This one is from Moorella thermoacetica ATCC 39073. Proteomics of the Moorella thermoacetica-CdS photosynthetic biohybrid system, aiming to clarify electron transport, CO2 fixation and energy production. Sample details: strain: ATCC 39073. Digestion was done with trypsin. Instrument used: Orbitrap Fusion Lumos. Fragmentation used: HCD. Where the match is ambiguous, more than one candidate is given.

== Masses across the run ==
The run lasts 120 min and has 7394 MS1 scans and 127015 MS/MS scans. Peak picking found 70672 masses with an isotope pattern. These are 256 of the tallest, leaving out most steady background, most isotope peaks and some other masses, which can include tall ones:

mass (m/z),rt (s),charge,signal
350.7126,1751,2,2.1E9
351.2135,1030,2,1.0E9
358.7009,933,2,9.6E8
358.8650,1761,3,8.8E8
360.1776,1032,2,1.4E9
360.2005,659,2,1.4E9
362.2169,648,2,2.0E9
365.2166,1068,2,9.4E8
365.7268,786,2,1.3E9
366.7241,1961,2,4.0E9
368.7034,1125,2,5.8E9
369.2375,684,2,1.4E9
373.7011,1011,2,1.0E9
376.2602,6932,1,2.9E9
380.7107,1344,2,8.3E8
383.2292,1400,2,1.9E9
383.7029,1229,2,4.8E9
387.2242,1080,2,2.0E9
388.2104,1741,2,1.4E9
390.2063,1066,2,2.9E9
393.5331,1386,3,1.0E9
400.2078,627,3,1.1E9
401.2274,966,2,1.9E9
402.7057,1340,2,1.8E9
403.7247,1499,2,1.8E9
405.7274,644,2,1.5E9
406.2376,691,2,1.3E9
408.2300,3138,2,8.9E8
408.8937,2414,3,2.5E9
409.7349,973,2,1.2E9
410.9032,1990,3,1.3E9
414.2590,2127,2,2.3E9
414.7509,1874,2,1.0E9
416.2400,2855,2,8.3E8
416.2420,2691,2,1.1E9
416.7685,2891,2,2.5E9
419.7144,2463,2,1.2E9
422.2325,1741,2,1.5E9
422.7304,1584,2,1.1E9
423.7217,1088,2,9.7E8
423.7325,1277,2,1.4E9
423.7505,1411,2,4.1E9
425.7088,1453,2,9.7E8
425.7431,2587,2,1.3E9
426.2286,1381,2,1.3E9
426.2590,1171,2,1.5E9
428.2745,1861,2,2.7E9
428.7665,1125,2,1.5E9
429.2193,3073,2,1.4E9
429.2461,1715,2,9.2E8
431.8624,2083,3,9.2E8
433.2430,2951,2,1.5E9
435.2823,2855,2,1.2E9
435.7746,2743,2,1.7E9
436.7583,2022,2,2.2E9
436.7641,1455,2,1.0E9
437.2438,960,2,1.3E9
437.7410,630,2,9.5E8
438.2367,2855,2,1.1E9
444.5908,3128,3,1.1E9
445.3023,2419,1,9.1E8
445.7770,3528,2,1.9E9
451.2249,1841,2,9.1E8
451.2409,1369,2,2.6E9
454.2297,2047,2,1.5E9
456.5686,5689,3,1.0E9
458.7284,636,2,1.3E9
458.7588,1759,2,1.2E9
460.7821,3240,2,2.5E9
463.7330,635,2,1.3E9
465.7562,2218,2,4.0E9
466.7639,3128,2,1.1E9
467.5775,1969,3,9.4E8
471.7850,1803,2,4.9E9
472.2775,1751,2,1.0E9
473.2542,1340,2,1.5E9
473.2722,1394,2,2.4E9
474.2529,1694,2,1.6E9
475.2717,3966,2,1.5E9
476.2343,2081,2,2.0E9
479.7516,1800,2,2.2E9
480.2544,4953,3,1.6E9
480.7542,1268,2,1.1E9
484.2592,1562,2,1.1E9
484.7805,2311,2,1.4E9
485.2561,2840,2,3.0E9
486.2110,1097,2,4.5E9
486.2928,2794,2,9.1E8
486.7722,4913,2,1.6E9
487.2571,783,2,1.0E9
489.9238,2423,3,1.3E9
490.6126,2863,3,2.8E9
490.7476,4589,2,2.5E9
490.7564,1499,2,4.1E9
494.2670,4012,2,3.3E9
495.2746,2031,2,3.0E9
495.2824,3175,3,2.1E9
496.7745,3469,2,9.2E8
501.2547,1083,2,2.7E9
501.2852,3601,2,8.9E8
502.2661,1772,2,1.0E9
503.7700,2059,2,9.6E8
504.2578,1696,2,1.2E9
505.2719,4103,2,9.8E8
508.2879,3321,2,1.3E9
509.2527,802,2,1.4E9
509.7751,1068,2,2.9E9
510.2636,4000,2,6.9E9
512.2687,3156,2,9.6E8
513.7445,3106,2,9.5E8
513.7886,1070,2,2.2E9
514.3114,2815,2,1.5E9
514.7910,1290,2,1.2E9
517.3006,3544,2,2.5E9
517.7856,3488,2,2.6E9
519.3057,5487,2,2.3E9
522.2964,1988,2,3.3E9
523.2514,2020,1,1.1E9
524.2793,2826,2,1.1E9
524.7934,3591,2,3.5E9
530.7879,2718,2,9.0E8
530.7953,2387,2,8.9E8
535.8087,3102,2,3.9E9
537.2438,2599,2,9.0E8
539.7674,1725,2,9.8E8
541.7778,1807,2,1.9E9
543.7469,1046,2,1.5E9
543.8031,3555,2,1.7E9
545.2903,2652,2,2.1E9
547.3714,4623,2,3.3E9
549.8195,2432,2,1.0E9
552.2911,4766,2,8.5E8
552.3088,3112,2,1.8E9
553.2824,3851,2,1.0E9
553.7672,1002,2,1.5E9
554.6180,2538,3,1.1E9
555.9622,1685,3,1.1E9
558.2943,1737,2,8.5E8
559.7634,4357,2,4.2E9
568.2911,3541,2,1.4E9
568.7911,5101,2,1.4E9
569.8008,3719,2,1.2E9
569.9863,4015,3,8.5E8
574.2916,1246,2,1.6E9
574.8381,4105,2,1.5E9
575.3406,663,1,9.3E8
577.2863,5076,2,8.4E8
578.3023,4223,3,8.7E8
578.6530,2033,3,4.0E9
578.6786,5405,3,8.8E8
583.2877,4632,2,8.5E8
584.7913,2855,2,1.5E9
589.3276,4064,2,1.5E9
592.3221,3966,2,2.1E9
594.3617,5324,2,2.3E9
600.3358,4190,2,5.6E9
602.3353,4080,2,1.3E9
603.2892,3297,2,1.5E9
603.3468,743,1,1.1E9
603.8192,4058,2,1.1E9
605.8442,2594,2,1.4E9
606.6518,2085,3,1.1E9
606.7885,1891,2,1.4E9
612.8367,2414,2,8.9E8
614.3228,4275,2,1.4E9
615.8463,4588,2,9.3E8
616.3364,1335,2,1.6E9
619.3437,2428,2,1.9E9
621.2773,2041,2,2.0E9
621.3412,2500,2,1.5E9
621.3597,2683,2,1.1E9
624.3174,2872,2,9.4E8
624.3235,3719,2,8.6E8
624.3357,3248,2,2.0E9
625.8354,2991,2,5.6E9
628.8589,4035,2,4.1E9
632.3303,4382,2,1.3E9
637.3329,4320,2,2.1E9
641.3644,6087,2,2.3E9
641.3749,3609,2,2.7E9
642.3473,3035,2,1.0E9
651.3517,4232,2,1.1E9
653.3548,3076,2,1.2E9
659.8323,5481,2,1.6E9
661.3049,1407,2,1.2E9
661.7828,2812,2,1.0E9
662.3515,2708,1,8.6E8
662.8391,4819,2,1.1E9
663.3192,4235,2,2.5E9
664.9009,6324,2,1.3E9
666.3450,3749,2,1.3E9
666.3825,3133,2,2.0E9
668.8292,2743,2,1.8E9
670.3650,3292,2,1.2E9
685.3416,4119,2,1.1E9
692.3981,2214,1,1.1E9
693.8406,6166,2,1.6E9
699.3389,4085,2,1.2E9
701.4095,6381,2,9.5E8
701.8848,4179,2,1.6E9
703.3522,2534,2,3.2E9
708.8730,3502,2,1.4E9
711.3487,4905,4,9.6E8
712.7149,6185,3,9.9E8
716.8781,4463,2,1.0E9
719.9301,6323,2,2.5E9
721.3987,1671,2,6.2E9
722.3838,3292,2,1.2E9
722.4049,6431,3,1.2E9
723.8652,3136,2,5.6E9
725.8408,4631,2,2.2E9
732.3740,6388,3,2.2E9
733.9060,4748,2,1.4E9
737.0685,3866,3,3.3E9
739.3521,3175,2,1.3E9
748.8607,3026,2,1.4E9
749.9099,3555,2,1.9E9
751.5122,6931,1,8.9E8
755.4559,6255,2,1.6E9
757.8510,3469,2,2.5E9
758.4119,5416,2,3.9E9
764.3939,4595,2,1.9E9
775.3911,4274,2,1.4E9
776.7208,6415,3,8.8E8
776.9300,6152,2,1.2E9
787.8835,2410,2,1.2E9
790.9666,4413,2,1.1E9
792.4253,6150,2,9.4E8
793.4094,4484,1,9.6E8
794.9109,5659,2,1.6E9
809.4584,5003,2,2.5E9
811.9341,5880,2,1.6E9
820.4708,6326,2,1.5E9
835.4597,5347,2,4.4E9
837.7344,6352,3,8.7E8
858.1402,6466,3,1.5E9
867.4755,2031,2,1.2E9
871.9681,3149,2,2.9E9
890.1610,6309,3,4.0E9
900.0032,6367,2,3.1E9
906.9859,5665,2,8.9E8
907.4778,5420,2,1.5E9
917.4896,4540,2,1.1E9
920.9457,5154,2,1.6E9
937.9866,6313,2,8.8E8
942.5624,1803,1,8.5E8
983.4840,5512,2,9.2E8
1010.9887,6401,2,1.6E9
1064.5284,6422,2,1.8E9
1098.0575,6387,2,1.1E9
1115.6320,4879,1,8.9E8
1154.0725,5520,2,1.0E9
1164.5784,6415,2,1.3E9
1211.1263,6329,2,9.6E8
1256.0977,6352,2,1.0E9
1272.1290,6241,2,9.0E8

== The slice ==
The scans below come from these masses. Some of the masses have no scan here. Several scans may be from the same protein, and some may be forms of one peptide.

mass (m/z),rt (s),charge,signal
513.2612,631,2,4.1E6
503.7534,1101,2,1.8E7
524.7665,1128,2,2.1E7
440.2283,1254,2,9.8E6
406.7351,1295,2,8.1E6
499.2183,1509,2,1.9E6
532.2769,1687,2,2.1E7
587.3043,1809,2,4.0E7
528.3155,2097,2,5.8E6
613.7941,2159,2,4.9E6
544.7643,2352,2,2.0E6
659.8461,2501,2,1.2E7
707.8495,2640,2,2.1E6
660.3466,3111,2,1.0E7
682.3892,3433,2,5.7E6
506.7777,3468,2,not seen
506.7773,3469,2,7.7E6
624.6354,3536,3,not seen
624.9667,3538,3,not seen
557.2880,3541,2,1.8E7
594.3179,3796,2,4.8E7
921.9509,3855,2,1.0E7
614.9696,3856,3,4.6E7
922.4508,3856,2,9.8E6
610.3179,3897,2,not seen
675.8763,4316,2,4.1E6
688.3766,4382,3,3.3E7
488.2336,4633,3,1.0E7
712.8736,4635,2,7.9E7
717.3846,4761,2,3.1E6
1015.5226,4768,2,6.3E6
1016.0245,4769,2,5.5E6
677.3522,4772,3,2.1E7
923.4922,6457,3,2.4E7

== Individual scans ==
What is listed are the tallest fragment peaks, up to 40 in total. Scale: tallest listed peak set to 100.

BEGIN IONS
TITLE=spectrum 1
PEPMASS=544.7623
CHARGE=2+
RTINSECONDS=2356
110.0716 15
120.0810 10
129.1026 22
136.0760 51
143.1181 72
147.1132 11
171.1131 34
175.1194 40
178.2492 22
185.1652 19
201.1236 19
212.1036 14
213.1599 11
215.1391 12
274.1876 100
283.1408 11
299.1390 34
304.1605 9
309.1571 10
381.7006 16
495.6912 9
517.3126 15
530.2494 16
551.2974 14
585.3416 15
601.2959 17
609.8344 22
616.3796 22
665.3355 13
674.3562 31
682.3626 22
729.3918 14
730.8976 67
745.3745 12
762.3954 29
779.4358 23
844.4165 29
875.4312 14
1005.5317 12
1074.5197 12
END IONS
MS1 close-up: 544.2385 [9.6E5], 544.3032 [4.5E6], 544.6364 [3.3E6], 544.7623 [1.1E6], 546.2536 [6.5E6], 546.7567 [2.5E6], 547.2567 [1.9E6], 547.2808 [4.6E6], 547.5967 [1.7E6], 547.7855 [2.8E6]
Ranked matches: {"YYPNGPLAGH": 0.65, "something unlisted": 0.35}
From: Peptidoglycan glycosyltransferase (Moth_0540, Q2RL19), if the peptide is right
What each peak is: 136.0760 imm(Y), 299.1390 a2, 762.3954 y8, 381.7006 y8²⁺, 110.0716 imm(H), 551.2974 y6, 665.3355 y7, 745.3745 y8-NH3

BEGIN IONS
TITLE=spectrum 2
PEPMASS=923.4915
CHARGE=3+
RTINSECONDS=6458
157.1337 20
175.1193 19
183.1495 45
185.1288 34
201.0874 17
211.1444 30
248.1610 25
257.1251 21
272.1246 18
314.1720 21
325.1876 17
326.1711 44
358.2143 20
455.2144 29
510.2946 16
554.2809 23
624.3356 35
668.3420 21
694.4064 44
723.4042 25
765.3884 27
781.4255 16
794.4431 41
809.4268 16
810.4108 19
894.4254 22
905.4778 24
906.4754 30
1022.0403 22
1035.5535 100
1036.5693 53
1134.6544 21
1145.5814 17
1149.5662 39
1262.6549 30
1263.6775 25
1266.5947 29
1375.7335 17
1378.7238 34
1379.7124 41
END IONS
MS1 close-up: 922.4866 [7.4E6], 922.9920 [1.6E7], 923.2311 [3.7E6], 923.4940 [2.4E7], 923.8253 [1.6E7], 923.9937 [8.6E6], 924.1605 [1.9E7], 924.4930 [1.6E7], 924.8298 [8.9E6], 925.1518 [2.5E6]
Ranked matches: {"IAEALDIPIFYFLLNPEDHSPVVR": 0.90}
From: Transcriptional regulator, MerR family (Moth_2004, Q2RGY9)
What each peak is: 694.4064 y6, 326.1711 int. DIP, 1149.5662 y10, 185.1288 b2, 1262.6549 y11, 1022.0403 y17²⁺, 668.3420 int. PIFYF, 314.1720 b3, 157.1337 a2, 358.2143 int. PIF, 175.1193 y1, 272.1246 int. AEA, 1375.7335 y12, 325.1876 int. LNP, 809.4268 y7, 781.4255 int. PIFYFL

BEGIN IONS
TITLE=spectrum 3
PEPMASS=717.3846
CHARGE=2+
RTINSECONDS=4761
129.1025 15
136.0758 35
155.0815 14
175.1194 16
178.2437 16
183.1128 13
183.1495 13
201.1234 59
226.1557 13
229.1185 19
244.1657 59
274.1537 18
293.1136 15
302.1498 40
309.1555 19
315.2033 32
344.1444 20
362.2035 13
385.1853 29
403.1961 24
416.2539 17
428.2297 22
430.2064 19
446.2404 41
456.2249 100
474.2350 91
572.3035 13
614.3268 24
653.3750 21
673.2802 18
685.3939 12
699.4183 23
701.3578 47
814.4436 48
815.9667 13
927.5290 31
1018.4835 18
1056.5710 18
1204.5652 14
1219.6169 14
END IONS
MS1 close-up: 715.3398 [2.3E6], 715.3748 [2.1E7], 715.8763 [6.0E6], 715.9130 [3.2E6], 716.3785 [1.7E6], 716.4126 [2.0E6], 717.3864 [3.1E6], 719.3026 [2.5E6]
Ranked matches: {"LTYELLSPDLNR": 0.99}
From: Transcriptional regulator, MerR family (Moth_2004, Q2RGY9)
What each peak is: 814.4436 y7, 701.3578 y6, 136.0758 imm(Y), 927.5290 y8, 614.3268 y5, 1056.5710 y9, 175.1194 y1

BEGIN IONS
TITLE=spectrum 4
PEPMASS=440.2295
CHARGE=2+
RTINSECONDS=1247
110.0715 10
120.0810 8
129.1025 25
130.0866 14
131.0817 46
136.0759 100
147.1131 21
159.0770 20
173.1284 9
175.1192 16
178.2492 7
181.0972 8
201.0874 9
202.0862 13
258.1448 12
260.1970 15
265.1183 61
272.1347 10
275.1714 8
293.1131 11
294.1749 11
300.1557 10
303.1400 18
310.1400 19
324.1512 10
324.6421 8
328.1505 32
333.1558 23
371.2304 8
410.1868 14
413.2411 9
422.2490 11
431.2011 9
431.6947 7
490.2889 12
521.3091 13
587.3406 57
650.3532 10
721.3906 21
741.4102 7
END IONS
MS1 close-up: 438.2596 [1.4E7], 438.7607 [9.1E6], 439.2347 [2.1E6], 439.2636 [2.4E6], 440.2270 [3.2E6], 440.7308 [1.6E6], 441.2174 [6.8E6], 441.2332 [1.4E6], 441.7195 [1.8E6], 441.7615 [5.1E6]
Ranked matches: {"YEPTEIK": 0.90}
From: Peptidoglycan glycosyltransferase (Moth_0540, Q2RL19)
What each peak is: 136.0759 imm(Y), 265.1183 a2, 587.3406 y5, 328.1505 int. EPT, 129.1025 y1-H2O, 147.1131 y1, 310.1400 int. EPT-H2O, 260.1970 y2, 130.0866 y1-NH3, 490.2889 y4, 294.1749 y5²⁺, 293.1131 b2, 371.2304 y3-H2O

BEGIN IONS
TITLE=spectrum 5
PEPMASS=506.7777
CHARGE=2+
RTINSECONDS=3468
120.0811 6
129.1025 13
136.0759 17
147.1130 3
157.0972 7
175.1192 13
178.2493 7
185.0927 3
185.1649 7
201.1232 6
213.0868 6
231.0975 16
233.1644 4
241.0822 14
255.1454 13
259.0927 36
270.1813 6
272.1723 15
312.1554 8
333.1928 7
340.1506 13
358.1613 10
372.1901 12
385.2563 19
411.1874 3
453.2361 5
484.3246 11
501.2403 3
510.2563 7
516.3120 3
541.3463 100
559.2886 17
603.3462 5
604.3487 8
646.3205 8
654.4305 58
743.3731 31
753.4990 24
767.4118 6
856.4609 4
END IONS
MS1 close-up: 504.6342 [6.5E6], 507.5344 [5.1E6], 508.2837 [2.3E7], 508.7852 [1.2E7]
Ranked matches: {"GVLPSPEWK": 0.99}
From: Peptidoglycan glycosyltransferase (Moth_0540, Q2RL19)
What each peak is: 743.3731 y6, 559.2886 y4, 129.1025 a2, 372.1901 y6²⁺, 646.3205 y5, 157.0972 b2, 333.1928 y2, 270.1813 b3, 856.4609 y7, 147.1130 y1

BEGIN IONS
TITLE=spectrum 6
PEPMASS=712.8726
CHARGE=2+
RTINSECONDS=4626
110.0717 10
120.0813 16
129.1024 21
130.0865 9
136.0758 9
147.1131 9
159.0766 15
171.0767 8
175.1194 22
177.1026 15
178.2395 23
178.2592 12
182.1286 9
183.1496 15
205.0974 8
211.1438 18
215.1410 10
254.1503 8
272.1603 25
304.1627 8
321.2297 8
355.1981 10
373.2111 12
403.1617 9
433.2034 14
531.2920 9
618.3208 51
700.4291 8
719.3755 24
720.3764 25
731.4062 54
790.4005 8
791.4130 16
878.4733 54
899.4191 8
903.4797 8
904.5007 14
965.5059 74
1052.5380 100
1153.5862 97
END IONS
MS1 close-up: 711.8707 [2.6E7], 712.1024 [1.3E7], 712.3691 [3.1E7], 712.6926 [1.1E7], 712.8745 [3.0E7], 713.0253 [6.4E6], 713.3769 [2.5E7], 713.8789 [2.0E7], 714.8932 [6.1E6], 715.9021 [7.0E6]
Ranked matches: {"TGLTSSFLSQVER": 0.99}
From: Transcriptional regulator, MerR family (Moth_2004, Q2RGY9)
What each peak is: 1052.5380 y9, 1153.5862 y10, 965.5059 y8, 878.4733 y7, 731.4062 y6, 618.3208 y5, 272.1603 b3, 175.1194 y1, 120.0813 imm(F), 159.0766 b2, 373.2111 b4, 215.1410 int. LT, 355.1981 b4-H2O, 531.2920 y4, 304.1627 y2, 254.1503 b3-H2O

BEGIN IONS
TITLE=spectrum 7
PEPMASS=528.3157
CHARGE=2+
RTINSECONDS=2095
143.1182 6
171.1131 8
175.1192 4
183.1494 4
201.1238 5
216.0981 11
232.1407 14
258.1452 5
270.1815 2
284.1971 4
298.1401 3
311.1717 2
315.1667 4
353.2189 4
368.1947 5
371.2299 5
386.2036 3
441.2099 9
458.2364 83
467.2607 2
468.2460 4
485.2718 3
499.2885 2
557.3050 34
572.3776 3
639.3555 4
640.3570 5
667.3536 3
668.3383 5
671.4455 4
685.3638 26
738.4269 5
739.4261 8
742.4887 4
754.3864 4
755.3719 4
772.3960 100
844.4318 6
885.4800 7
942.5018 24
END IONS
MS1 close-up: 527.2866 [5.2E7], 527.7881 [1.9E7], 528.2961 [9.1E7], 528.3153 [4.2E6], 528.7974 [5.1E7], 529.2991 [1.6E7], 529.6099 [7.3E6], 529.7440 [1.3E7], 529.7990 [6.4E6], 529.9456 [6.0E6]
Ranked matches: {"AGGGAAVVLNVK": 0.90}
From: Peptidoglycan glycosyltransferase (Moth_0540, Q2RL19)
What each peak is: 742.4887 y7, 671.4455 y6, 572.3776 y5
Likely also present: LGISQVPEGR/2 at m/z 528.30, with 171.1131 b2, 175.1192 y1, 232.1407 y2, 284.1971 b3, 371.2299 b4, 458.2364 y4, 499.2885 b5, 557.3050 y5, 685.3638 y6, 772.3960 y7, 885.4800 y8, 942.5018 y9

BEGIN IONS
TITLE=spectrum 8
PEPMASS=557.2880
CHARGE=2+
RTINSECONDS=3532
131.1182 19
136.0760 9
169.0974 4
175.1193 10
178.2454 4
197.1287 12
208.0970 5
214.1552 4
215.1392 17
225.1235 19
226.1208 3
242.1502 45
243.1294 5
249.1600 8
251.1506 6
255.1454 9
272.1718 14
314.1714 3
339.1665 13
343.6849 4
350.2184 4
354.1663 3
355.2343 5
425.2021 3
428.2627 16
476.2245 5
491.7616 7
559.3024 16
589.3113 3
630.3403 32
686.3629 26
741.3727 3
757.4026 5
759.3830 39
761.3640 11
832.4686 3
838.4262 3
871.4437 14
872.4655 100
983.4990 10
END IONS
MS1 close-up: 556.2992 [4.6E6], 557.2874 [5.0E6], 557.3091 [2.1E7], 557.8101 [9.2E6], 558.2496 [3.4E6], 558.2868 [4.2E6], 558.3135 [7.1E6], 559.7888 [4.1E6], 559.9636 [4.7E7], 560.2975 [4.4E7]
Ranked matches: {"EINAPIWDR": 0.99}
From: Peptidoglycan glycosyltransferase (Moth_0540, Q2RL19)
What each peak is: 686.3629 y5, 225.1235 b2-H2O, 215.1392 a2, 871.4437 y7, 339.1665 b3-H2O, 175.1193 y1, 476.2245 y3, 757.4026 y6, 343.6849 y5²⁺, 589.3113 y4

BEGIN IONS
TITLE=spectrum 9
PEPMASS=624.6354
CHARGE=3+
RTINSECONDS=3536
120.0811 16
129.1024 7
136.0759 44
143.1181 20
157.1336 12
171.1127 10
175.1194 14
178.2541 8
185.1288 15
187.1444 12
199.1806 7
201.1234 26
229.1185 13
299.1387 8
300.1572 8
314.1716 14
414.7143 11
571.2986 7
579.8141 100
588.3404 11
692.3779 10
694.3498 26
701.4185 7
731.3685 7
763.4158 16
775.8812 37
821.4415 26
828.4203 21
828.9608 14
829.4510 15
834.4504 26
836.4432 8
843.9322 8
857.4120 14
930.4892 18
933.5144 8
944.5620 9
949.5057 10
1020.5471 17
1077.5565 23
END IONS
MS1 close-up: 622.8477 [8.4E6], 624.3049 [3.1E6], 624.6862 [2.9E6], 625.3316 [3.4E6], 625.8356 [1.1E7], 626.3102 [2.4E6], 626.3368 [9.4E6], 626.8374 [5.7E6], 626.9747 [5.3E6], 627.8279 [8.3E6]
Ranked matches: {"ASYYNDPQLRPMFNR": 0.90}
From: Peptidoglycan glycosyltransferase (Moth_0540, Q2RL19)
What each peak is: 579.8141 y9²⁺, 136.0759 imm(Y), 775.8812 y12²⁺, 694.3498 y11²⁺, 120.0811 imm(F), 175.1194 y1, 857.4120 y13²⁺, 933.5144 y7, 571.2986 y9-NH3²⁺
Likely also present: AVFDNLAATTPK/2 at m/z 624.34, with 171.1127 b2, 588.3404 y6, 701.4185 y7, 731.3685 b7, 930.4892 y9, 1077.5565 y10

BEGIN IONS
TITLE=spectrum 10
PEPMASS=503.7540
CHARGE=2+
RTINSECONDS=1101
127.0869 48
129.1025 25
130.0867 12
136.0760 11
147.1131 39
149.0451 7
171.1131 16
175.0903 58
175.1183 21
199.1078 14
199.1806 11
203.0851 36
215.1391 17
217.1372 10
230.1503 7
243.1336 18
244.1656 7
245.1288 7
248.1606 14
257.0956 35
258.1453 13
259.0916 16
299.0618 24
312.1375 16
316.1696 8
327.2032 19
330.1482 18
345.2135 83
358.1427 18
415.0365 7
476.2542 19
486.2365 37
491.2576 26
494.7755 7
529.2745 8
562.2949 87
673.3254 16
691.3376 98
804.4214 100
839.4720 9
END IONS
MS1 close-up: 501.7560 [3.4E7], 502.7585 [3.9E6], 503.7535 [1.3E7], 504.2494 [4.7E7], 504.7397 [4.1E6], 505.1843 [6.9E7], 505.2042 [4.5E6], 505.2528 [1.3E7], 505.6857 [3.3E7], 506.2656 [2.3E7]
Ranked matches: {"AMLEATQSR": 0.99}
From: Peptidoglycan glycosyltransferase (Moth_0540, Q2RL19)
What each peak is: 804.4214 y7, 691.3376 y6, 562.2949 y5, 175.0903 a2, 203.0851 b2, 491.2576 y4, 175.1183 y1, 243.1336 int. LE, 215.1391 int. LE-CO, 673.3254 y6-H2O, 316.1696 b3

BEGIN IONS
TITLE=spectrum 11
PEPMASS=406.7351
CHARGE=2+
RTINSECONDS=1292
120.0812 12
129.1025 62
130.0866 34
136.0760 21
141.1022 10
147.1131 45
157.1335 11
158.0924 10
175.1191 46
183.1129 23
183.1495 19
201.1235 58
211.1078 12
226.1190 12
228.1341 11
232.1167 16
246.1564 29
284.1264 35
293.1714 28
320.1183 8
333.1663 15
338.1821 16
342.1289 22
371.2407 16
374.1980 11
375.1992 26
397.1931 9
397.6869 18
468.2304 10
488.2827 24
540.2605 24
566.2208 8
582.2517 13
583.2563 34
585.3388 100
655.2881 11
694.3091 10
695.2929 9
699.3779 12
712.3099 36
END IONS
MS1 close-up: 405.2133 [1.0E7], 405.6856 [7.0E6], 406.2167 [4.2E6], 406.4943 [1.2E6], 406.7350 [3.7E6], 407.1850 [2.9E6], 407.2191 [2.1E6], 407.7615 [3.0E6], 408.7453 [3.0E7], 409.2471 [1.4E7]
Ranked matches: {"INPIEAR": 0.99}
From: Peptidoglycan glycosyltransferase (Moth_0540, Q2RL19)
What each peak is: 585.3388 y5, 175.1191 y1, 246.1564 y2, 293.1714 y5²⁺, 375.1992 y3, 488.2827 y4, 699.3779 y6, 211.1078 b2-NH3, 228.1341 b2, 158.0924 y1-NH3

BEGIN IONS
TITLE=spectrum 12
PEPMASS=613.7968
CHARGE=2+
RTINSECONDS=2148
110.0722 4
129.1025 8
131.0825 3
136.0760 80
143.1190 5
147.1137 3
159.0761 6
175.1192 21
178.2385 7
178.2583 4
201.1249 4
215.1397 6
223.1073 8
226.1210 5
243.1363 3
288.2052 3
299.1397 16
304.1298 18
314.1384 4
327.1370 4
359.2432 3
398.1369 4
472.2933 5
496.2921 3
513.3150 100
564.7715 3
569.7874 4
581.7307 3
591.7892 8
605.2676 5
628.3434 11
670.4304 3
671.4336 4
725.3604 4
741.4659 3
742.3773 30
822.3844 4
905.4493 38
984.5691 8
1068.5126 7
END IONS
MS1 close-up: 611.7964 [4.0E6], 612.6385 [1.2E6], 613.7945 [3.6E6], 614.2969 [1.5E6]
Ranked matches: {"ASYYNDPQLR": 0.99}
From: Peptidoglycan glycosyltransferase (Moth_0540, Q2RL19)
What each peak is: 513.3150 y4, 136.0760 imm(Y), 905.4493 y7, 175.1192 y1, 304.1298 b3-H2O, 299.1397 int. YY-CO, 628.3434 y5, 1068.5126 y8, 159.0761 b2, 226.1210 int. PQ, 725.3604 y6-NH3, 327.1370 int. YY, 131.0825 a2, 288.2052 y2, 496.2921 y4-NH3

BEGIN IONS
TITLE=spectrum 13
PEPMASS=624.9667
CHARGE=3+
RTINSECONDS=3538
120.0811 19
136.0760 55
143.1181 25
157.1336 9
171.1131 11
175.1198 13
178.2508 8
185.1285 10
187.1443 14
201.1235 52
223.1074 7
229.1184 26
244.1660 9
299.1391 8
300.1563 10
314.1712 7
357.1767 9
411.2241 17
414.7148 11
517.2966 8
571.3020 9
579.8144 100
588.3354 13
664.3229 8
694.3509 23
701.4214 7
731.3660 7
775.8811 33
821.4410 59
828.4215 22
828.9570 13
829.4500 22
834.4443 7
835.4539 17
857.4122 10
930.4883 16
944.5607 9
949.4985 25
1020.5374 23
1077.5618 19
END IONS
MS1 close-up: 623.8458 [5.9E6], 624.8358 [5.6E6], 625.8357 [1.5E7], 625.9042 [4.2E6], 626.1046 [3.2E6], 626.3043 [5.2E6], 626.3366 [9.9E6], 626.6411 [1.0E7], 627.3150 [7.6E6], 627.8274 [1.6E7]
Ranked matches: {"ASYYNDPQLRPMFNR with an M+1 precursor": 0.90}
From: Peptidoglycan glycosyltransferase (Moth_0540, Q2RL19)
What each peak is: 579.8144 y9²⁺, 136.0760 imm(Y), 775.8811 y12²⁺, 694.3509 y11²⁺, 120.0811 imm(F), 175.1198 y1, 857.4122 y13²⁺, 571.3020 y9-NH3²⁺, 664.3229 y5

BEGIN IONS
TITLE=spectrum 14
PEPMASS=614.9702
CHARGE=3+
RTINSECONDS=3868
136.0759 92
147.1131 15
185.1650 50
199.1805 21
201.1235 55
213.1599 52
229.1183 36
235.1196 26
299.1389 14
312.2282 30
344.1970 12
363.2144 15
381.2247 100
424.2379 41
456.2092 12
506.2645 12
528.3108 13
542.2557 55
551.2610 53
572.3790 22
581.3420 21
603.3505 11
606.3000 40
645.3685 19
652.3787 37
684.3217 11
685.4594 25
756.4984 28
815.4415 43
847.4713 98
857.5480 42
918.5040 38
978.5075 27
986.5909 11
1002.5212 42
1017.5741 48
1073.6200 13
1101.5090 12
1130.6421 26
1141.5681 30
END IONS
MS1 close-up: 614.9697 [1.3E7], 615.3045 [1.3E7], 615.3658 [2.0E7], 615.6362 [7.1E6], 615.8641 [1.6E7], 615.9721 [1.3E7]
Ranked matches: {"VETGDSIYYYASIPHK": 0.99}
From: Transcriptional regulator, MerR family (Moth_2004, Q2RGY9)
What each peak is: 381.2247 y3, 136.0759 imm(Y), 201.1235 a2, 815.4415 y7, 652.3787 y6, 229.1183 b2, 1141.5681 y9, 978.5075 y8, 581.3420 y5, 147.1131 y1, 363.2144 y3-H2O, 684.3217 b7-H2O
Likely also present: VGSETALAQIIK/2 at m/z 615.36, with 572.3790 y5, 685.4594 y6, 756.4984 y7, 857.5480 y8, 986.5909 y9, 1073.6200 y10, 1130.6421 y11

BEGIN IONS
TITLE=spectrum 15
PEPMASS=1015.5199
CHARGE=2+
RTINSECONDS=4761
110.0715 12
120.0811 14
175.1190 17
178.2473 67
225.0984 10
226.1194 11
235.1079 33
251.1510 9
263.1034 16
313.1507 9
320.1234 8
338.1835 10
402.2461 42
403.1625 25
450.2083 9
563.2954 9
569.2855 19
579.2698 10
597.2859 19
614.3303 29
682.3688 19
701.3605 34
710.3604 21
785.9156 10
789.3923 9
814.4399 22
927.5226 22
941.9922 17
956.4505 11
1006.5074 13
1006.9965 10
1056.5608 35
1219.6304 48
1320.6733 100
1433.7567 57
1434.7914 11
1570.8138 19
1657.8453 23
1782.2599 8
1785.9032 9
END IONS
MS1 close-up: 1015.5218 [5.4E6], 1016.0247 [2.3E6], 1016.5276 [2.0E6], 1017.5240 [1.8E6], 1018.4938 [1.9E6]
Against scan 3, this peptide measures about 596.27 Da heavier. Recurring here: scan 3's y1, y5, y6, y7, y8 and y9.
Ranked matches: {"FPQSHLTYELLSPDLNR": 0.99}
From: Transcriptional regulator, MerR family (Moth_2004, Q2RGY9)
What each peak is: 1320.6733 y11, 1433.7567 y12, 1219.6304 y10, 402.2461 y3, 1056.5608 y9, 701.3605 y6, 614.3303 y5, 1657.8453 y14, 814.4399 y7, 927.5226 y8, 710.3604 b6, 682.3688 a6, 597.2859 b5, 1570.8138 y13, 569.2855 a5, 175.1190 y1, 941.9922 y16²⁺, 120.0811 imm(F), 1006.5074 precursor-H2O²⁺, 110.0715 imm(H), 226.1194 int. PQ, 956.4505 b8-H2O, 785.9156 y13²⁺, 338.1835 int. SHL, 1006.9965 precursor-NH3²⁺, 579.2698 b5-H2O, 225.0984 int. SH, 251.1510 int. HL, 1785.9032 y15, 313.1507 int. PQS, 563.2954 int. PQSHL, 450.2083 int. PQSH

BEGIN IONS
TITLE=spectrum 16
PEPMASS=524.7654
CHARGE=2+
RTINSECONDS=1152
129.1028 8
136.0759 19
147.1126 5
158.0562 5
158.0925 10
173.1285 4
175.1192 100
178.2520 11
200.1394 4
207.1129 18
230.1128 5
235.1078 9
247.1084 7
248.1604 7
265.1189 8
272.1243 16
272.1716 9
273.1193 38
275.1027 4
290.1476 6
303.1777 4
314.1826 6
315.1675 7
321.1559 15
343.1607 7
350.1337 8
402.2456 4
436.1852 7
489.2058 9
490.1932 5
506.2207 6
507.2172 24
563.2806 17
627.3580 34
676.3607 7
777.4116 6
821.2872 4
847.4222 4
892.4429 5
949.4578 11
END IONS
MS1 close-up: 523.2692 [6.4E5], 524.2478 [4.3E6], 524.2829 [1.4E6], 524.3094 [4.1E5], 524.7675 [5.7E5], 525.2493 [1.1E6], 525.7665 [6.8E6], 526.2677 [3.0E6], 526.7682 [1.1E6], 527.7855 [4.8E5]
Ranked matches: {"VGDTITSAER": 0.90}
What each peak is: 175.1192 y1, 563.2806 y5, 272.1243 b3, 949.4578 y9, 158.0925 y1-NH3, 129.1028 a2, 676.3607 y6, 777.4116 y7, 892.4429 y8

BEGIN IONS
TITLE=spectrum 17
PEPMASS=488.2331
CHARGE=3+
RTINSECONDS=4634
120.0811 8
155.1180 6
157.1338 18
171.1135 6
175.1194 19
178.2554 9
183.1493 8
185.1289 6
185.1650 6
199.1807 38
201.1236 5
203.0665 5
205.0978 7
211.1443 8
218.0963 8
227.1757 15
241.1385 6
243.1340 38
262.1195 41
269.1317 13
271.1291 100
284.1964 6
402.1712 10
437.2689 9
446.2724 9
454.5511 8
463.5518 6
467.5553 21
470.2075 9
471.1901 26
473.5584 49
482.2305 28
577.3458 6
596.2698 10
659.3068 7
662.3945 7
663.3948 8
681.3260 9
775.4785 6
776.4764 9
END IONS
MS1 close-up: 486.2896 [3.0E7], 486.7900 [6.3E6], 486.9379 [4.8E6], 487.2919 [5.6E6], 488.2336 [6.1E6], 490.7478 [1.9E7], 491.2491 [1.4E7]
Ranked matches: {"TGLTSSFLSQVER and a calcium ion in place of two protons (+37.947 Da), position not fixed by the fragments": 0.25, "something unlisted": 0.75}
From: Transcriptional regulator, MerR family (Moth_2004, Q2RGY9), if the peptide is right
What each peak is: 482.2305 precursor-H2O³⁺, 175.1194 y1, 596.2698 y10²⁺, 681.3260 y12²⁺, 454.5511 y12³⁺, 120.0811 imm(F)

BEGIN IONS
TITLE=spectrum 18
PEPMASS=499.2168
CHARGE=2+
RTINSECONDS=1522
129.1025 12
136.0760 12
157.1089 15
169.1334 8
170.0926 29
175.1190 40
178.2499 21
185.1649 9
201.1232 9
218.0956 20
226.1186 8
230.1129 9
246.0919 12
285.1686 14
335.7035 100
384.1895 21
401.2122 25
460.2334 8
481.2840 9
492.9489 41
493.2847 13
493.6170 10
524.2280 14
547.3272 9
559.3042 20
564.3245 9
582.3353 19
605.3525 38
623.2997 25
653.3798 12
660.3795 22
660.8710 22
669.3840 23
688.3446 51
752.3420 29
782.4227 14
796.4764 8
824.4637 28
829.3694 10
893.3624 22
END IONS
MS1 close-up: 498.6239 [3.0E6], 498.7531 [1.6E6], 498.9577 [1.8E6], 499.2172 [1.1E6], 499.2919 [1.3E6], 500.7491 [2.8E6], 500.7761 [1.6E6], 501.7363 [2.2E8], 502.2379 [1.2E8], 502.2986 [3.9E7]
Ranked matches: {"NMEVM[+15.9949]MAR": 0.55, "NMEVMM[+15.9949]AR": 0.45}
These differ only in where the modification sits.
From: Transcriptional regulator, MerR family (Moth_2004, Q2RGY9)
What each peak is under the best match: 688.3446 y6-CH4SO, 175.1190 y1, 752.3420 y6, 623.2997 y5, 559.3042 y5-CH4SO, 218.0956 a2, 157.1089 y1-H2O, 524.2280 y4, 246.0919 b2, 460.2334 y4-CH4SO
Likely also present: RQPVTIELRPER/3 at m/z 498.62, with 285.1686 b2, 401.2122 y3, 481.2840 b4, 582.3353 b5, 824.4637 b7

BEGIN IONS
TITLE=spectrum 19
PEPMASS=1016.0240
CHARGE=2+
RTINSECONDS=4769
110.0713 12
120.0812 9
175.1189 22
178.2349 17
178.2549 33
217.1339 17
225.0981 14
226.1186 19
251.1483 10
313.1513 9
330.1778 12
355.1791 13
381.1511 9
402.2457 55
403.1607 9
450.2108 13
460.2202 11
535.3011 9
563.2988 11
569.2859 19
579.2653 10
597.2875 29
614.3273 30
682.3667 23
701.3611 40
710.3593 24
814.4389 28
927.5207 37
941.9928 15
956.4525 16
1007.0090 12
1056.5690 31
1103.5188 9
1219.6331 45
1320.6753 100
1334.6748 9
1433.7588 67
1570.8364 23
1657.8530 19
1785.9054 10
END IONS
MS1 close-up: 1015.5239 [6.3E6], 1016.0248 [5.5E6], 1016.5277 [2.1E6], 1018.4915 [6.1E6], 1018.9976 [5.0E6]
Ranked matches: {"FPQSHLTYELLSPDLNR with an M+1 precursor": 0.99}
From: Transcriptional regulator, MerR family (Moth_2004, Q2RGY9)
What each peak is: 1320.6753 y11, 1433.7588 y12, 402.2457 y3, 1219.6331 y10, 701.3611 y6, 927.5207 y8, 1056.5690 y9, 614.3273 y5, 597.2875 b5, 814.4389 y7, 710.3593 b6, 682.3667 a6, 1570.8364 y13, 175.1189 y1, 569.2859 a5, 226.1186 int. PQ, 1657.8530 y14, 217.1339 a2, 956.4525 b8-H2O, 941.9928 y16²⁺, 225.0981 int. SH, 450.2108 int. PQSH, 355.1791 b3-H2O, 1007.0090 precursor-NH3²⁺, 110.0713 imm(H), 460.2202 b4, 579.2653 b5-H2O, 251.1483 int. HL, 1785.9054 y15, 120.0812 imm(F), 1103.5188 b9, 313.1513 int. PQS

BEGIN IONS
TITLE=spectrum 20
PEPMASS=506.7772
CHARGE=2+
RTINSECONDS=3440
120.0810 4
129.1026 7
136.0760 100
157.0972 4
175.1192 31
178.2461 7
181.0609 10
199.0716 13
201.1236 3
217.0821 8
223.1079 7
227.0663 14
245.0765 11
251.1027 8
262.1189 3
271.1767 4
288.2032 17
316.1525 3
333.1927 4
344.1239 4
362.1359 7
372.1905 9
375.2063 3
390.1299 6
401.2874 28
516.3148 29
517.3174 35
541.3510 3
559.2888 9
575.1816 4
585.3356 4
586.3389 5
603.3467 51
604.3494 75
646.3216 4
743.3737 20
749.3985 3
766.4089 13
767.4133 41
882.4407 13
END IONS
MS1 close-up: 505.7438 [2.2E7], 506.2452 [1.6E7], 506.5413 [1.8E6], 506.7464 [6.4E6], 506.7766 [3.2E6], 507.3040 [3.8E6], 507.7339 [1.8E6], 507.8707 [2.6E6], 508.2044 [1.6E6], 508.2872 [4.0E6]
Same precursor as scan 5 and at about the same time. Recurring here: scan 5's b2, y2, y4, y5, y6 and y6²⁺.
Ranked matches: {"GVLPSPEWK": 0.90}
From: Peptidoglycan glycosyltransferase (Moth_0540, Q2RL19)
What each peak is: 743.3737 y6, 559.2888 y4, 372.1905 y6²⁺, 129.1026 a2, 333.1927 y2, 157.0972 b2, 646.3216 y5
Likely also present: EDYSDLIR/2 at m/z 505.74, with 175.1192 y1, 245.0765 b2, 288.2032 y2, 401.2874 y3, 516.3148 y4, 603.3467 y5, 766.4089 y6

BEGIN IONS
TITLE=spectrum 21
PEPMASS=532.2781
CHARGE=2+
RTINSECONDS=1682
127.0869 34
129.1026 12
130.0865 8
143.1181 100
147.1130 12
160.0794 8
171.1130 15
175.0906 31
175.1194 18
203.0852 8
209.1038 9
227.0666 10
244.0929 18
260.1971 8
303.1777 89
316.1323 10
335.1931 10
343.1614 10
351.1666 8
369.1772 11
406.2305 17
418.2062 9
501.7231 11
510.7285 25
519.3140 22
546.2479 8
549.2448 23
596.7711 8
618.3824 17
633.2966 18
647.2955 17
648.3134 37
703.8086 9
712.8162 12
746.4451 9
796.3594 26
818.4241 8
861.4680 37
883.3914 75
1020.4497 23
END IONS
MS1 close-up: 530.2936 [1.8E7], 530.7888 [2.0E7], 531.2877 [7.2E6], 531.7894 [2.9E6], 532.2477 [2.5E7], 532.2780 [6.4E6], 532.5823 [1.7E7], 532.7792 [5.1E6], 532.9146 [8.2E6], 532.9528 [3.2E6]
Ranked matches: {"AMDQVIASTK": 0.99}
From: Peptidoglycan glycosyltransferase (Moth_0540, Q2RL19)
What each peak is: 861.4680 y8, 175.0906 a2, 519.3140 y5, 406.2305 y4, 618.3824 y6, 129.1026 y1-H2O, 147.1130 y1, 335.1931 y3, 343.1614 int. DQV, 746.4451 y7, 130.0865 y1-NH3, 203.0852 b2
Likely also present: GLMTTAHSYTNDQR/3 at m/z 532.25, with 171.1130 b2, 175.1194 y1, 303.1777 y2, 418.2062 y3, 633.2966 y5, 796.3594 y6, 883.3914 y7, 1020.4497 y8

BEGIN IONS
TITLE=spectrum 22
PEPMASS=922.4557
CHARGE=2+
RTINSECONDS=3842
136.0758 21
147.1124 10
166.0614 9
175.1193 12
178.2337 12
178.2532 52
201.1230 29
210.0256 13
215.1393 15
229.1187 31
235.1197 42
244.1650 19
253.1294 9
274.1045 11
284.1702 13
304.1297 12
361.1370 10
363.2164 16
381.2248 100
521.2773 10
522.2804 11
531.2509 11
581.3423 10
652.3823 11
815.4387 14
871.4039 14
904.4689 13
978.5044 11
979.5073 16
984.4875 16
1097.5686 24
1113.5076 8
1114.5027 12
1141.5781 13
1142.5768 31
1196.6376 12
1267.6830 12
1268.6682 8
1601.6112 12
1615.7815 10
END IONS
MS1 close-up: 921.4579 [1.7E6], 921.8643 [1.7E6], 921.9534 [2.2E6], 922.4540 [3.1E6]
Ranked matches: {"VETGDSIYYYASIPHK with an M+1 precursor": 0.99}
From: Transcriptional regulator, MerR family (Moth_2004, Q2RGY9)
What each peak is: 381.2248 y3, 1142.5768 y9 M+1, 229.1187 b2, 201.1230 a2, 136.0758 imm(Y), 363.2164 y3-H2O, 979.5073 y8 M+1, 815.4387 y7, 1141.5781 y9, 284.1702 y2, 652.3823 y6, 978.5044 y8, 274.1045 int. TGD, 361.1370 int. TGDS, 147.1124 y1, 581.3423 y5

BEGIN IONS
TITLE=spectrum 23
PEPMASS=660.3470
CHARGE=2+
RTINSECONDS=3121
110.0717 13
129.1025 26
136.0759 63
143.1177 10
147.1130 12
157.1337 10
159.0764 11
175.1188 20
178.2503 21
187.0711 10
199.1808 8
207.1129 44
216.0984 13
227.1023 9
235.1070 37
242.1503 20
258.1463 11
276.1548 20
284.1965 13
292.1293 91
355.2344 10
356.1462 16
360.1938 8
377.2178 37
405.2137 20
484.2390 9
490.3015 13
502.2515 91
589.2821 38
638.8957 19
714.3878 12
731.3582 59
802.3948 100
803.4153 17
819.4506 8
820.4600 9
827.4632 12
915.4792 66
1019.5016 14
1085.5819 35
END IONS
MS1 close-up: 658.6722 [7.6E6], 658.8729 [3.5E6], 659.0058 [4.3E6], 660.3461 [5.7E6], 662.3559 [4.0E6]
Ranked matches: {"YAGLLAAASPEEK": 0.99}
From: Peptidoglycan glycosyltransferase (Moth_0540, Q2RL19)
What each peak is: 802.3948 y8, 292.1293 b3, 502.2515 y4, 136.0759 imm(Y), 731.3582 y7, 207.1129 a2, 589.2821 y5, 235.1070 b2, 377.2178 a4, 1085.5819 y11, 129.1025 y1-H2O, 242.1503 int. AGL, 405.2137 b4, 276.1548 y2, 356.1462 int. PEE, 284.1965 int. GLL, 147.1130 y1, 258.1463 y2-H2O, 159.0764 int. AS, 355.2344 int. AGLL, 484.2390 y4-H2O, 227.1023 int. PE

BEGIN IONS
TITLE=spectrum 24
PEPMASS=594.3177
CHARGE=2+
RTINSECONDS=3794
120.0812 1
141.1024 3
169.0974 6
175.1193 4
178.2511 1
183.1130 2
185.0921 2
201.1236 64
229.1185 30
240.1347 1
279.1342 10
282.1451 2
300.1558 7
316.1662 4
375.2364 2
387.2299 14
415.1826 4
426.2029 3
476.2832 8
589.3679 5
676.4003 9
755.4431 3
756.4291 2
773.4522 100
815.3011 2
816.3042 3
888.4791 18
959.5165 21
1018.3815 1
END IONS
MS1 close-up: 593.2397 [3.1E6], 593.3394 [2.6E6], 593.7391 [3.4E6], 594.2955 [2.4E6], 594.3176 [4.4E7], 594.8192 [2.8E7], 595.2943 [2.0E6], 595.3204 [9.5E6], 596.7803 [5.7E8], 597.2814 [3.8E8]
Ranked matches: {"DLADPSITSLR": 0.99}
From: Transcriptional regulator, MerR family (Moth_2004, Q2RGY9)
What each peak is: 773.4522 y7, 201.1236 a2, 229.1185 b2, 959.5165 y9, 888.4791 y8, 387.2299 y7²⁺, 676.4003 y6, 476.2832 y4, 300.1558 b3, 589.3679 y5, 415.1826 b4, 175.1193 y1, 755.4431 y7-H2O, 185.0921 int. PS, 375.2364 y3, 756.4291 y7-NH3, 282.1451 b3-H2O

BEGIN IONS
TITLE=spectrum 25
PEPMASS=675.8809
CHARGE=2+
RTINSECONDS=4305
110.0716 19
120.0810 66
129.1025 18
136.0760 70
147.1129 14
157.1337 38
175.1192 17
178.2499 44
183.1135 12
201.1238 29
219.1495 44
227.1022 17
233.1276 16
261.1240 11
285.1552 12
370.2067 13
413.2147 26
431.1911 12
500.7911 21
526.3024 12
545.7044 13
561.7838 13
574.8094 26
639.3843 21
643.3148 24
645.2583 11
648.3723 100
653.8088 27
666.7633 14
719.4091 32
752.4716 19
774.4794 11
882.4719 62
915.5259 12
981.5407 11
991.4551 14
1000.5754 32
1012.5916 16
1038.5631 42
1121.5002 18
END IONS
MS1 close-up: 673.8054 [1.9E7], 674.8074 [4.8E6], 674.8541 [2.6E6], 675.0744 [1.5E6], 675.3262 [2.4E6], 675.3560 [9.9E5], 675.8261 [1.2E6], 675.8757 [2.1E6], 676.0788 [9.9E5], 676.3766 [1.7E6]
Ranked matches: {"AIQGVYAPGSIFK": 0.90}
From: Peptidoglycan glycosyltransferase (Moth_0540, Q2RL19)
What each peak is: 648.3723 y6, 136.0760 imm(Y), 120.0810 imm(F), 882.4719 y8, 1038.5631 y10, 157.1337 a2, 719.4091 y7, 201.1238 int. SI, 574.8094 y11-H2O²⁺, 129.1025 y1-H2O, 147.1129 y1, 370.2067 b4, 183.1135 int. SI-H2O, 285.1552 int. QGV, 981.5407 y9

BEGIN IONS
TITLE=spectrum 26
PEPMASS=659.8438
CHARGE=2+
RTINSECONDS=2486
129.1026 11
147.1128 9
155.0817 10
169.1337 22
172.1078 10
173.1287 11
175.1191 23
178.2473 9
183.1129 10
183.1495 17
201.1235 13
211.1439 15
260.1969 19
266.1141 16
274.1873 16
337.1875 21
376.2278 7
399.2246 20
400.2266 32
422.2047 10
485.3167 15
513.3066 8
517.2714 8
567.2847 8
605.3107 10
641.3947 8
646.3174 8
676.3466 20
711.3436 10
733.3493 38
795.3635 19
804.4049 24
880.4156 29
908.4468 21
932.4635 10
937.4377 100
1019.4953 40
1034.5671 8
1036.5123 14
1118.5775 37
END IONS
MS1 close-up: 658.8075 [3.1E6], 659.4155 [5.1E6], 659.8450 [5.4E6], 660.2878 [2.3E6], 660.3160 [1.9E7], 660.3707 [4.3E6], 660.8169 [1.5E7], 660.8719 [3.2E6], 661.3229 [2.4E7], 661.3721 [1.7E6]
Ranked matches: {"VTVSQQAMAEVR": 0.99}
From: Peptidoglycan glycosyltransferase (Moth_0540, Q2RL19)
What each peak is: 1019.4953 y9, 804.4049 y7, 175.1191 y1, 676.3466 y6, 274.1873 y2, 201.1235 b2, 173.1287 a2, 183.1129 b2-H2O, 932.4635 y8, 605.3107 y5
Likely also present: EGPVGFSEEAAAR/2 at m/z 660.32, with 517.2714 y5, 646.3174 y6, 733.3493 y7, 880.4156 y8, 937.4377 y9, 1036.5123 y10

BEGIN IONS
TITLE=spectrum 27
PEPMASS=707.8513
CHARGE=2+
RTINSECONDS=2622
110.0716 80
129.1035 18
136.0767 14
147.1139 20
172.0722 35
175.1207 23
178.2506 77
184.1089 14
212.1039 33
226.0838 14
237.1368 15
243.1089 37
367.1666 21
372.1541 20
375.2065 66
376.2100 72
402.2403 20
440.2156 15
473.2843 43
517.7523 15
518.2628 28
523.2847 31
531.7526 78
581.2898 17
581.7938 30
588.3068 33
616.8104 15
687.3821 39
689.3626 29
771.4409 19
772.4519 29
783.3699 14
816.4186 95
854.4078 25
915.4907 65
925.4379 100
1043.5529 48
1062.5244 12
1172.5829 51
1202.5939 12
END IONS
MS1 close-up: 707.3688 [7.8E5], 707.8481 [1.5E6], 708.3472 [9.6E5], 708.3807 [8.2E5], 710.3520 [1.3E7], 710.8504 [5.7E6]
Ranked matches: {"NGAEQVEVDALNR": 0.99}
From: Peptidoglycan glycosyltransferase (Moth_0540, Q2RL19)
What each peak is: 816.4186 y7, 915.4907 y8, 1172.5829 y10, 1043.5529 y9, 473.2843 y4, 687.3821 y6, 243.1089 b3, 172.0722 b2, 588.3068 y5, 175.1207 y1, 402.2403 y3, 372.1541 b4, 226.0838 b3-NH3

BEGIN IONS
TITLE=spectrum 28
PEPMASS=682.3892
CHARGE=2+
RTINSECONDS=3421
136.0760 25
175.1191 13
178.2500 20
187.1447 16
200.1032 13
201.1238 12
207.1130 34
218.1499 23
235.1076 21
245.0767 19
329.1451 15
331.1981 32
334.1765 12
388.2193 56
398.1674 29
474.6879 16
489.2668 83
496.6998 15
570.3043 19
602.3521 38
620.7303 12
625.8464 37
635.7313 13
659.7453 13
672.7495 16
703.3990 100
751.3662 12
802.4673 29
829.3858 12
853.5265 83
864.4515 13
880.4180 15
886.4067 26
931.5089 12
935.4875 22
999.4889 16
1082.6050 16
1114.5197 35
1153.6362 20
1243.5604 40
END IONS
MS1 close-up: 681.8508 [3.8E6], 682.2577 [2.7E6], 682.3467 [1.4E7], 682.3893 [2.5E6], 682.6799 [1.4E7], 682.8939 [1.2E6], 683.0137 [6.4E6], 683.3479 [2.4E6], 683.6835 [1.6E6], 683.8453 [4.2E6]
Ranked matches: {"IPANDPAAAALIAR": 0.90}
From: Peptidoglycan glycosyltransferase (Moth_0540, Q2RL19)
What each peak is: 853.5265 y9, 625.8464 y13²⁺, 1153.6362 y12, 1082.6050 y11, 175.1191 y1
Likely also present: AYVVHGSDGLDEVTITGPSK/3 at m/z 682.35, with 235.1076 b2, 331.1981 y3, 334.1765 b3, 388.2193 y4, 489.2668 y5, 570.3043 b5, 602.3521 y6, 703.3990 y7, 802.4673 y8, 829.3858 b8, 886.4067 b9, 931.5089 y9, 999.4889 b10, 1114.5197 b11, 1243.5604 b12

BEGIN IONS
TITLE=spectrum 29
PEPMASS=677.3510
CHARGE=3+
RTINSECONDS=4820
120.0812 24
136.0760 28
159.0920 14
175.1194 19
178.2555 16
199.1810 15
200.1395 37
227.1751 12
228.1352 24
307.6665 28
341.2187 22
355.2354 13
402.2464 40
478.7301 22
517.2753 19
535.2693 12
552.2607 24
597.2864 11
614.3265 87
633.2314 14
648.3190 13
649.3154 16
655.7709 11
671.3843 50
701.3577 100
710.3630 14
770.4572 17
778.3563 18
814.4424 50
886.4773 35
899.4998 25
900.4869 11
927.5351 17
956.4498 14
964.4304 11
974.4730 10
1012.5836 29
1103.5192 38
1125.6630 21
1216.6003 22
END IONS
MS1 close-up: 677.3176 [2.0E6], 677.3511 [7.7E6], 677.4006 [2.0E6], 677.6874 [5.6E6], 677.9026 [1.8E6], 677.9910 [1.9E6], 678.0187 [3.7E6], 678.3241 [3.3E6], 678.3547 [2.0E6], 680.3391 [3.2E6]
Same neutral mass as scan 15, at another charge. The peaks in common include scan 15's b6, y1, y3, y5, y6, y7 and y8.
Ranked matches: {"FPQSHLTYELLSPDLNR": 0.99}
From: Transcriptional regulator, MerR family (Moth_2004, Q2RGY9)
What each peak is: 701.3577 y6, 614.3265 y5, 814.4424 y7, 402.2464 y3, 1103.5192 b9, 200.1395 int. LN-CO, 307.6665 y5²⁺, 136.0760 imm(Y), 120.0812 imm(F), 228.1352 int. LN, 552.2607 b9²⁺, 1216.6003 b10, 175.1194 y1, 517.2753 y4, 927.5351 y8, 199.1810 int. LL-CO, 710.3630 b6, 227.1751 int. LL, 974.4730 b8

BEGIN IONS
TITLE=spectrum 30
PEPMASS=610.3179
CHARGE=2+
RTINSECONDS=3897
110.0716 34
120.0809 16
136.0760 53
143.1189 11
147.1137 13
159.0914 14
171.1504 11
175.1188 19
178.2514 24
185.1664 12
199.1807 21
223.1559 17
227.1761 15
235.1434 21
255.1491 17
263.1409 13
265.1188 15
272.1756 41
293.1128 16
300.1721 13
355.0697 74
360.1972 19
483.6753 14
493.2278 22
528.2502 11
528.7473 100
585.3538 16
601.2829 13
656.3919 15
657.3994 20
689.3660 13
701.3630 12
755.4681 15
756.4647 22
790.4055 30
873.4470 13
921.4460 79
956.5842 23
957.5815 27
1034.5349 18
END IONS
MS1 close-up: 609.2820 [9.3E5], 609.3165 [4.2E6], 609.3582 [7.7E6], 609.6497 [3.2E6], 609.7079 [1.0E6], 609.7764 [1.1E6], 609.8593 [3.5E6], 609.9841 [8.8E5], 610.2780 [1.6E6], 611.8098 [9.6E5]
Ranked matches: {"YELLSPDLNR": 0.35, "something unlisted": 0.65}
From: Transcriptional regulator, MerR family (Moth_2004, Q2RGY9), if the peptide is right
What each peak is: 136.0760 imm(Y), 175.1188 y1, 293.1128 b2, 265.1188 a2, 701.3630 y6

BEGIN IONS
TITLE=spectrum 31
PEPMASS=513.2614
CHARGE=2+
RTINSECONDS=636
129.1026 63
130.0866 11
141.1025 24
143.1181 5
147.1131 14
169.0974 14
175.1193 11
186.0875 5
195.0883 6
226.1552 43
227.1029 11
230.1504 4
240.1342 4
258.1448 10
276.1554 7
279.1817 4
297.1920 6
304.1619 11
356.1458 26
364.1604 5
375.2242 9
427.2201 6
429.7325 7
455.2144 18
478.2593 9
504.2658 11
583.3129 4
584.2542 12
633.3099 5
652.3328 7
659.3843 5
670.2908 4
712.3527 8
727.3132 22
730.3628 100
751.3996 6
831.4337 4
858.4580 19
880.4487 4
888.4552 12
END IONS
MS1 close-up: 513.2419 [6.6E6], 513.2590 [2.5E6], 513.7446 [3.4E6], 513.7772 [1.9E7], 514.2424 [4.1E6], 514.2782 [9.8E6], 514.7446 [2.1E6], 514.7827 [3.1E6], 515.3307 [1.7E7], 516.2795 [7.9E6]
Ranked matches: {"HGGDSAGVVAR": 0.90}
From: Peptidoglycan glycosyltransferase (Moth_0540, Q2RL19)
What each peak is: 888.4552 y10, 175.1193 y1, 195.0883 b2, 659.3843 y7, 831.4337 y9
Likely also present: APKPEEVEK/2 at m/z 513.78, with 147.1131 y1, 169.0974 b2, 276.1554 y2, 297.1920 b3, 375.2242 y3, 504.2658 y4, 633.3099 y5, 652.3328 b6, 730.3628 y6, 751.3996 b7, 858.4580 y7, 880.4487 b8

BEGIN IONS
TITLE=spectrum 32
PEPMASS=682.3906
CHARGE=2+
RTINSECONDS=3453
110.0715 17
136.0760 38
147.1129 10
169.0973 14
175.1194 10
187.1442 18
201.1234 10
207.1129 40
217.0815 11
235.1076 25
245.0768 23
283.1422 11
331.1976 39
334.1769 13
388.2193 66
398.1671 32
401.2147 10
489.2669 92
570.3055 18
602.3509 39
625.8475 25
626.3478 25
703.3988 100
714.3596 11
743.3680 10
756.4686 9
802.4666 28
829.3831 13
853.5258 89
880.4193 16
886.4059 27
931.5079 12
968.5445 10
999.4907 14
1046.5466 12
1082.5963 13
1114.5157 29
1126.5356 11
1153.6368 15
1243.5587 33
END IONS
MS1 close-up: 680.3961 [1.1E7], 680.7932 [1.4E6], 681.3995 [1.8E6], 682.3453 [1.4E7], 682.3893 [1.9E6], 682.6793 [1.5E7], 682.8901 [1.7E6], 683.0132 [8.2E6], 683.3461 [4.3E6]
The same precursor as scan 28. Recurring here: that scan's y1, y9, y11, y12 and y13²⁺.
Ranked matches: {"IPANDPAAAALIAR": 0.99}
From: Peptidoglycan glycosyltransferase (Moth_0540, Q2RL19)
What each peak is: 853.5258 y9, 626.3478 y13²⁺ M+1, 625.8475 y13²⁺, 1153.6368 y12, 1082.5963 y11, 968.5445 y10, 175.1194 y1, 756.4686 y8
Likely also present: AYVVHGSDGLDEVTITGPSK/3 at m/z 682.35, with 147.1129 y1, 235.1076 b2, 331.1976 y3, 334.1769 b3, 388.2193 y4, 489.2669 y5, 570.3055 b5, 602.3509 y6, 703.3988 y7, 714.3596 b7, 802.4666 y8, 829.3831 b8, 886.4059 b9, 931.5079 y9, 999.4907 b10, 1114.5157 b11, 1243.5587 b12

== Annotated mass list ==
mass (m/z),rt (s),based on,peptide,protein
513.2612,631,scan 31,HGGDSAGVVAR,Peptidoglycan glycosyltransferase (Q2RL19)
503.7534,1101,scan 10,AMLEATQSR,Peptidoglycan glycosyltransferase (Q2RL19)
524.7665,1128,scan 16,VGDTITSAER,-
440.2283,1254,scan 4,YEPTEIK,Peptidoglycan glycosyltransferase (Q2RL19)
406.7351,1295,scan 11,INPIEAR,Peptidoglycan glycosyltransferase (Q2RL19)
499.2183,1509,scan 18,NMEVM[+15.9949]MAR (site uncertain),"Transcriptional regulator, MerR family (Q2RGY9)"
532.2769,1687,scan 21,AMDQVIASTK,Peptidoglycan glycosyltransferase (Q2RL19)
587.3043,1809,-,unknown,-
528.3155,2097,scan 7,AGGGAAVVLNVK,Peptidoglycan glycosyltransferase (Q2RL19)
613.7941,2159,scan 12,ASYYNDPQLR,Peptidoglycan glycosyltransferase (Q2RL19)
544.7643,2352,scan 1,YYPNGPLAGH (uncertain),"Peptidoglycan glycosyltransferase (Q2RL19), if the peptide is right"
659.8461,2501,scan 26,VTVSQQAMAEVR,Peptidoglycan glycosyltransferase (Q2RL19)
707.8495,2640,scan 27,NGAEQVEVDALNR,Peptidoglycan glycosyltransferase (Q2RL19)
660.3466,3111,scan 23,YAGLLAAASPEEK,Peptidoglycan glycosyltransferase (Q2RL19)
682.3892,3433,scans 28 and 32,IPANDPAAAALIAR,Peptidoglycan glycosyltransferase (Q2RL19)
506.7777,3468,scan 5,GVLPSPEWK,Peptidoglycan glycosyltransferase (Q2RL19)
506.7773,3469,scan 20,GVLPSPEWK,Peptidoglycan glycosyltransferase (Q2RL19)
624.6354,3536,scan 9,ASYYNDPQLRPMFNR,Peptidoglycan glycosyltransferase (Q2RL19)
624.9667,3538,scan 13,ASYYNDPQLRPMFNR with an M+1 precursor,Peptidoglycan glycosyltransferase (Q2RL19)
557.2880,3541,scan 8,EINAPIWDR,Peptidoglycan glycosyltransferase (Q2RL19)
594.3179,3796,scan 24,DLADPSITSLR,"Transcriptional regulator, MerR family (Q2RGY9)"
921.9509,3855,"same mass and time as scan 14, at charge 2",VETGDSIYYYASIPHK,"Transcriptional regulator, MerR family (Q2RGY9)"
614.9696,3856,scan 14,VETGDSIYYYASIPHK,"Transcriptional regulator, MerR family (Q2RGY9)"
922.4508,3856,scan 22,VETGDSIYYYASIPHK with an M+1 precursor,"Transcriptional regulator, MerR family (Q2RGY9)"
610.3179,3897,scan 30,YELLSPDLNR (only a guess),"Transcriptional regulator, MerR family (Q2RGY9), if the peptide is right"
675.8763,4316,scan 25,AIQGVYAPGSIFK,Peptidoglycan glycosyltransferase (Q2RL19)
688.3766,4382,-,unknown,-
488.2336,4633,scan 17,"TGLTSSFLSQVER, carrying a calcium ion in place of two protons (+37.947 Da) at an undetermined site (only a guess)","Transcriptional regulator, MerR family (Q2RGY9), if the peptide is right"
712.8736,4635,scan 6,TGLTSSFLSQVER,"Transcriptional regulator, MerR family (Q2RGY9)"
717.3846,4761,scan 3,LTYELLSPDLNR,"Transcriptional regulator, MerR family (Q2RGY9)"
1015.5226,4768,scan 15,FPQSHLTYELLSPDLNR,"Transcriptional regulator, MerR family (Q2RGY9)"
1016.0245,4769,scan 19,FPQSHLTYELLSPDLNR with an M+1 precursor,"Transcriptional regulator, MerR family (Q2RGY9)"
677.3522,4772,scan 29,FPQSHLTYELLSPDLNR,"Transcriptional regulator, MerR family (Q2RGY9)"
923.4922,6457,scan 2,IAEALDIPIFYFLLNPEDHSPVVR,"Transcriptional regulator, MerR family (Q2RGY9)"

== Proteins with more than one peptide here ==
- Scans 2, 3, 6, 14, 15, 18, 19, 22, 24 and 29: 7 peptides of Transcriptional regulator, MerR family (Moth_2004, Q2RGY9). These scans cover residues 24-47, 49-72, 81-105 and 143-158 of its 178 residues. Scans 17 and 30 may belong here too.
- Scans 4, 5, 7, 8, 9, 10, 11, 12, 13, 20, 21, 23, 25, 26, 27, 28, 31 and 32: 15 peptides of Peptidoglycan glycosyltransferase (Moth_0540, Q2RL19). These scans cover residues 57-63, 126-132, 134-147, 228-240, 271-280, 286-297, 324-351, 443-451, 453-461, 474-486, 577-588, 590-598 and 656-666 of its 689 residues. Scan 1 may belong here too.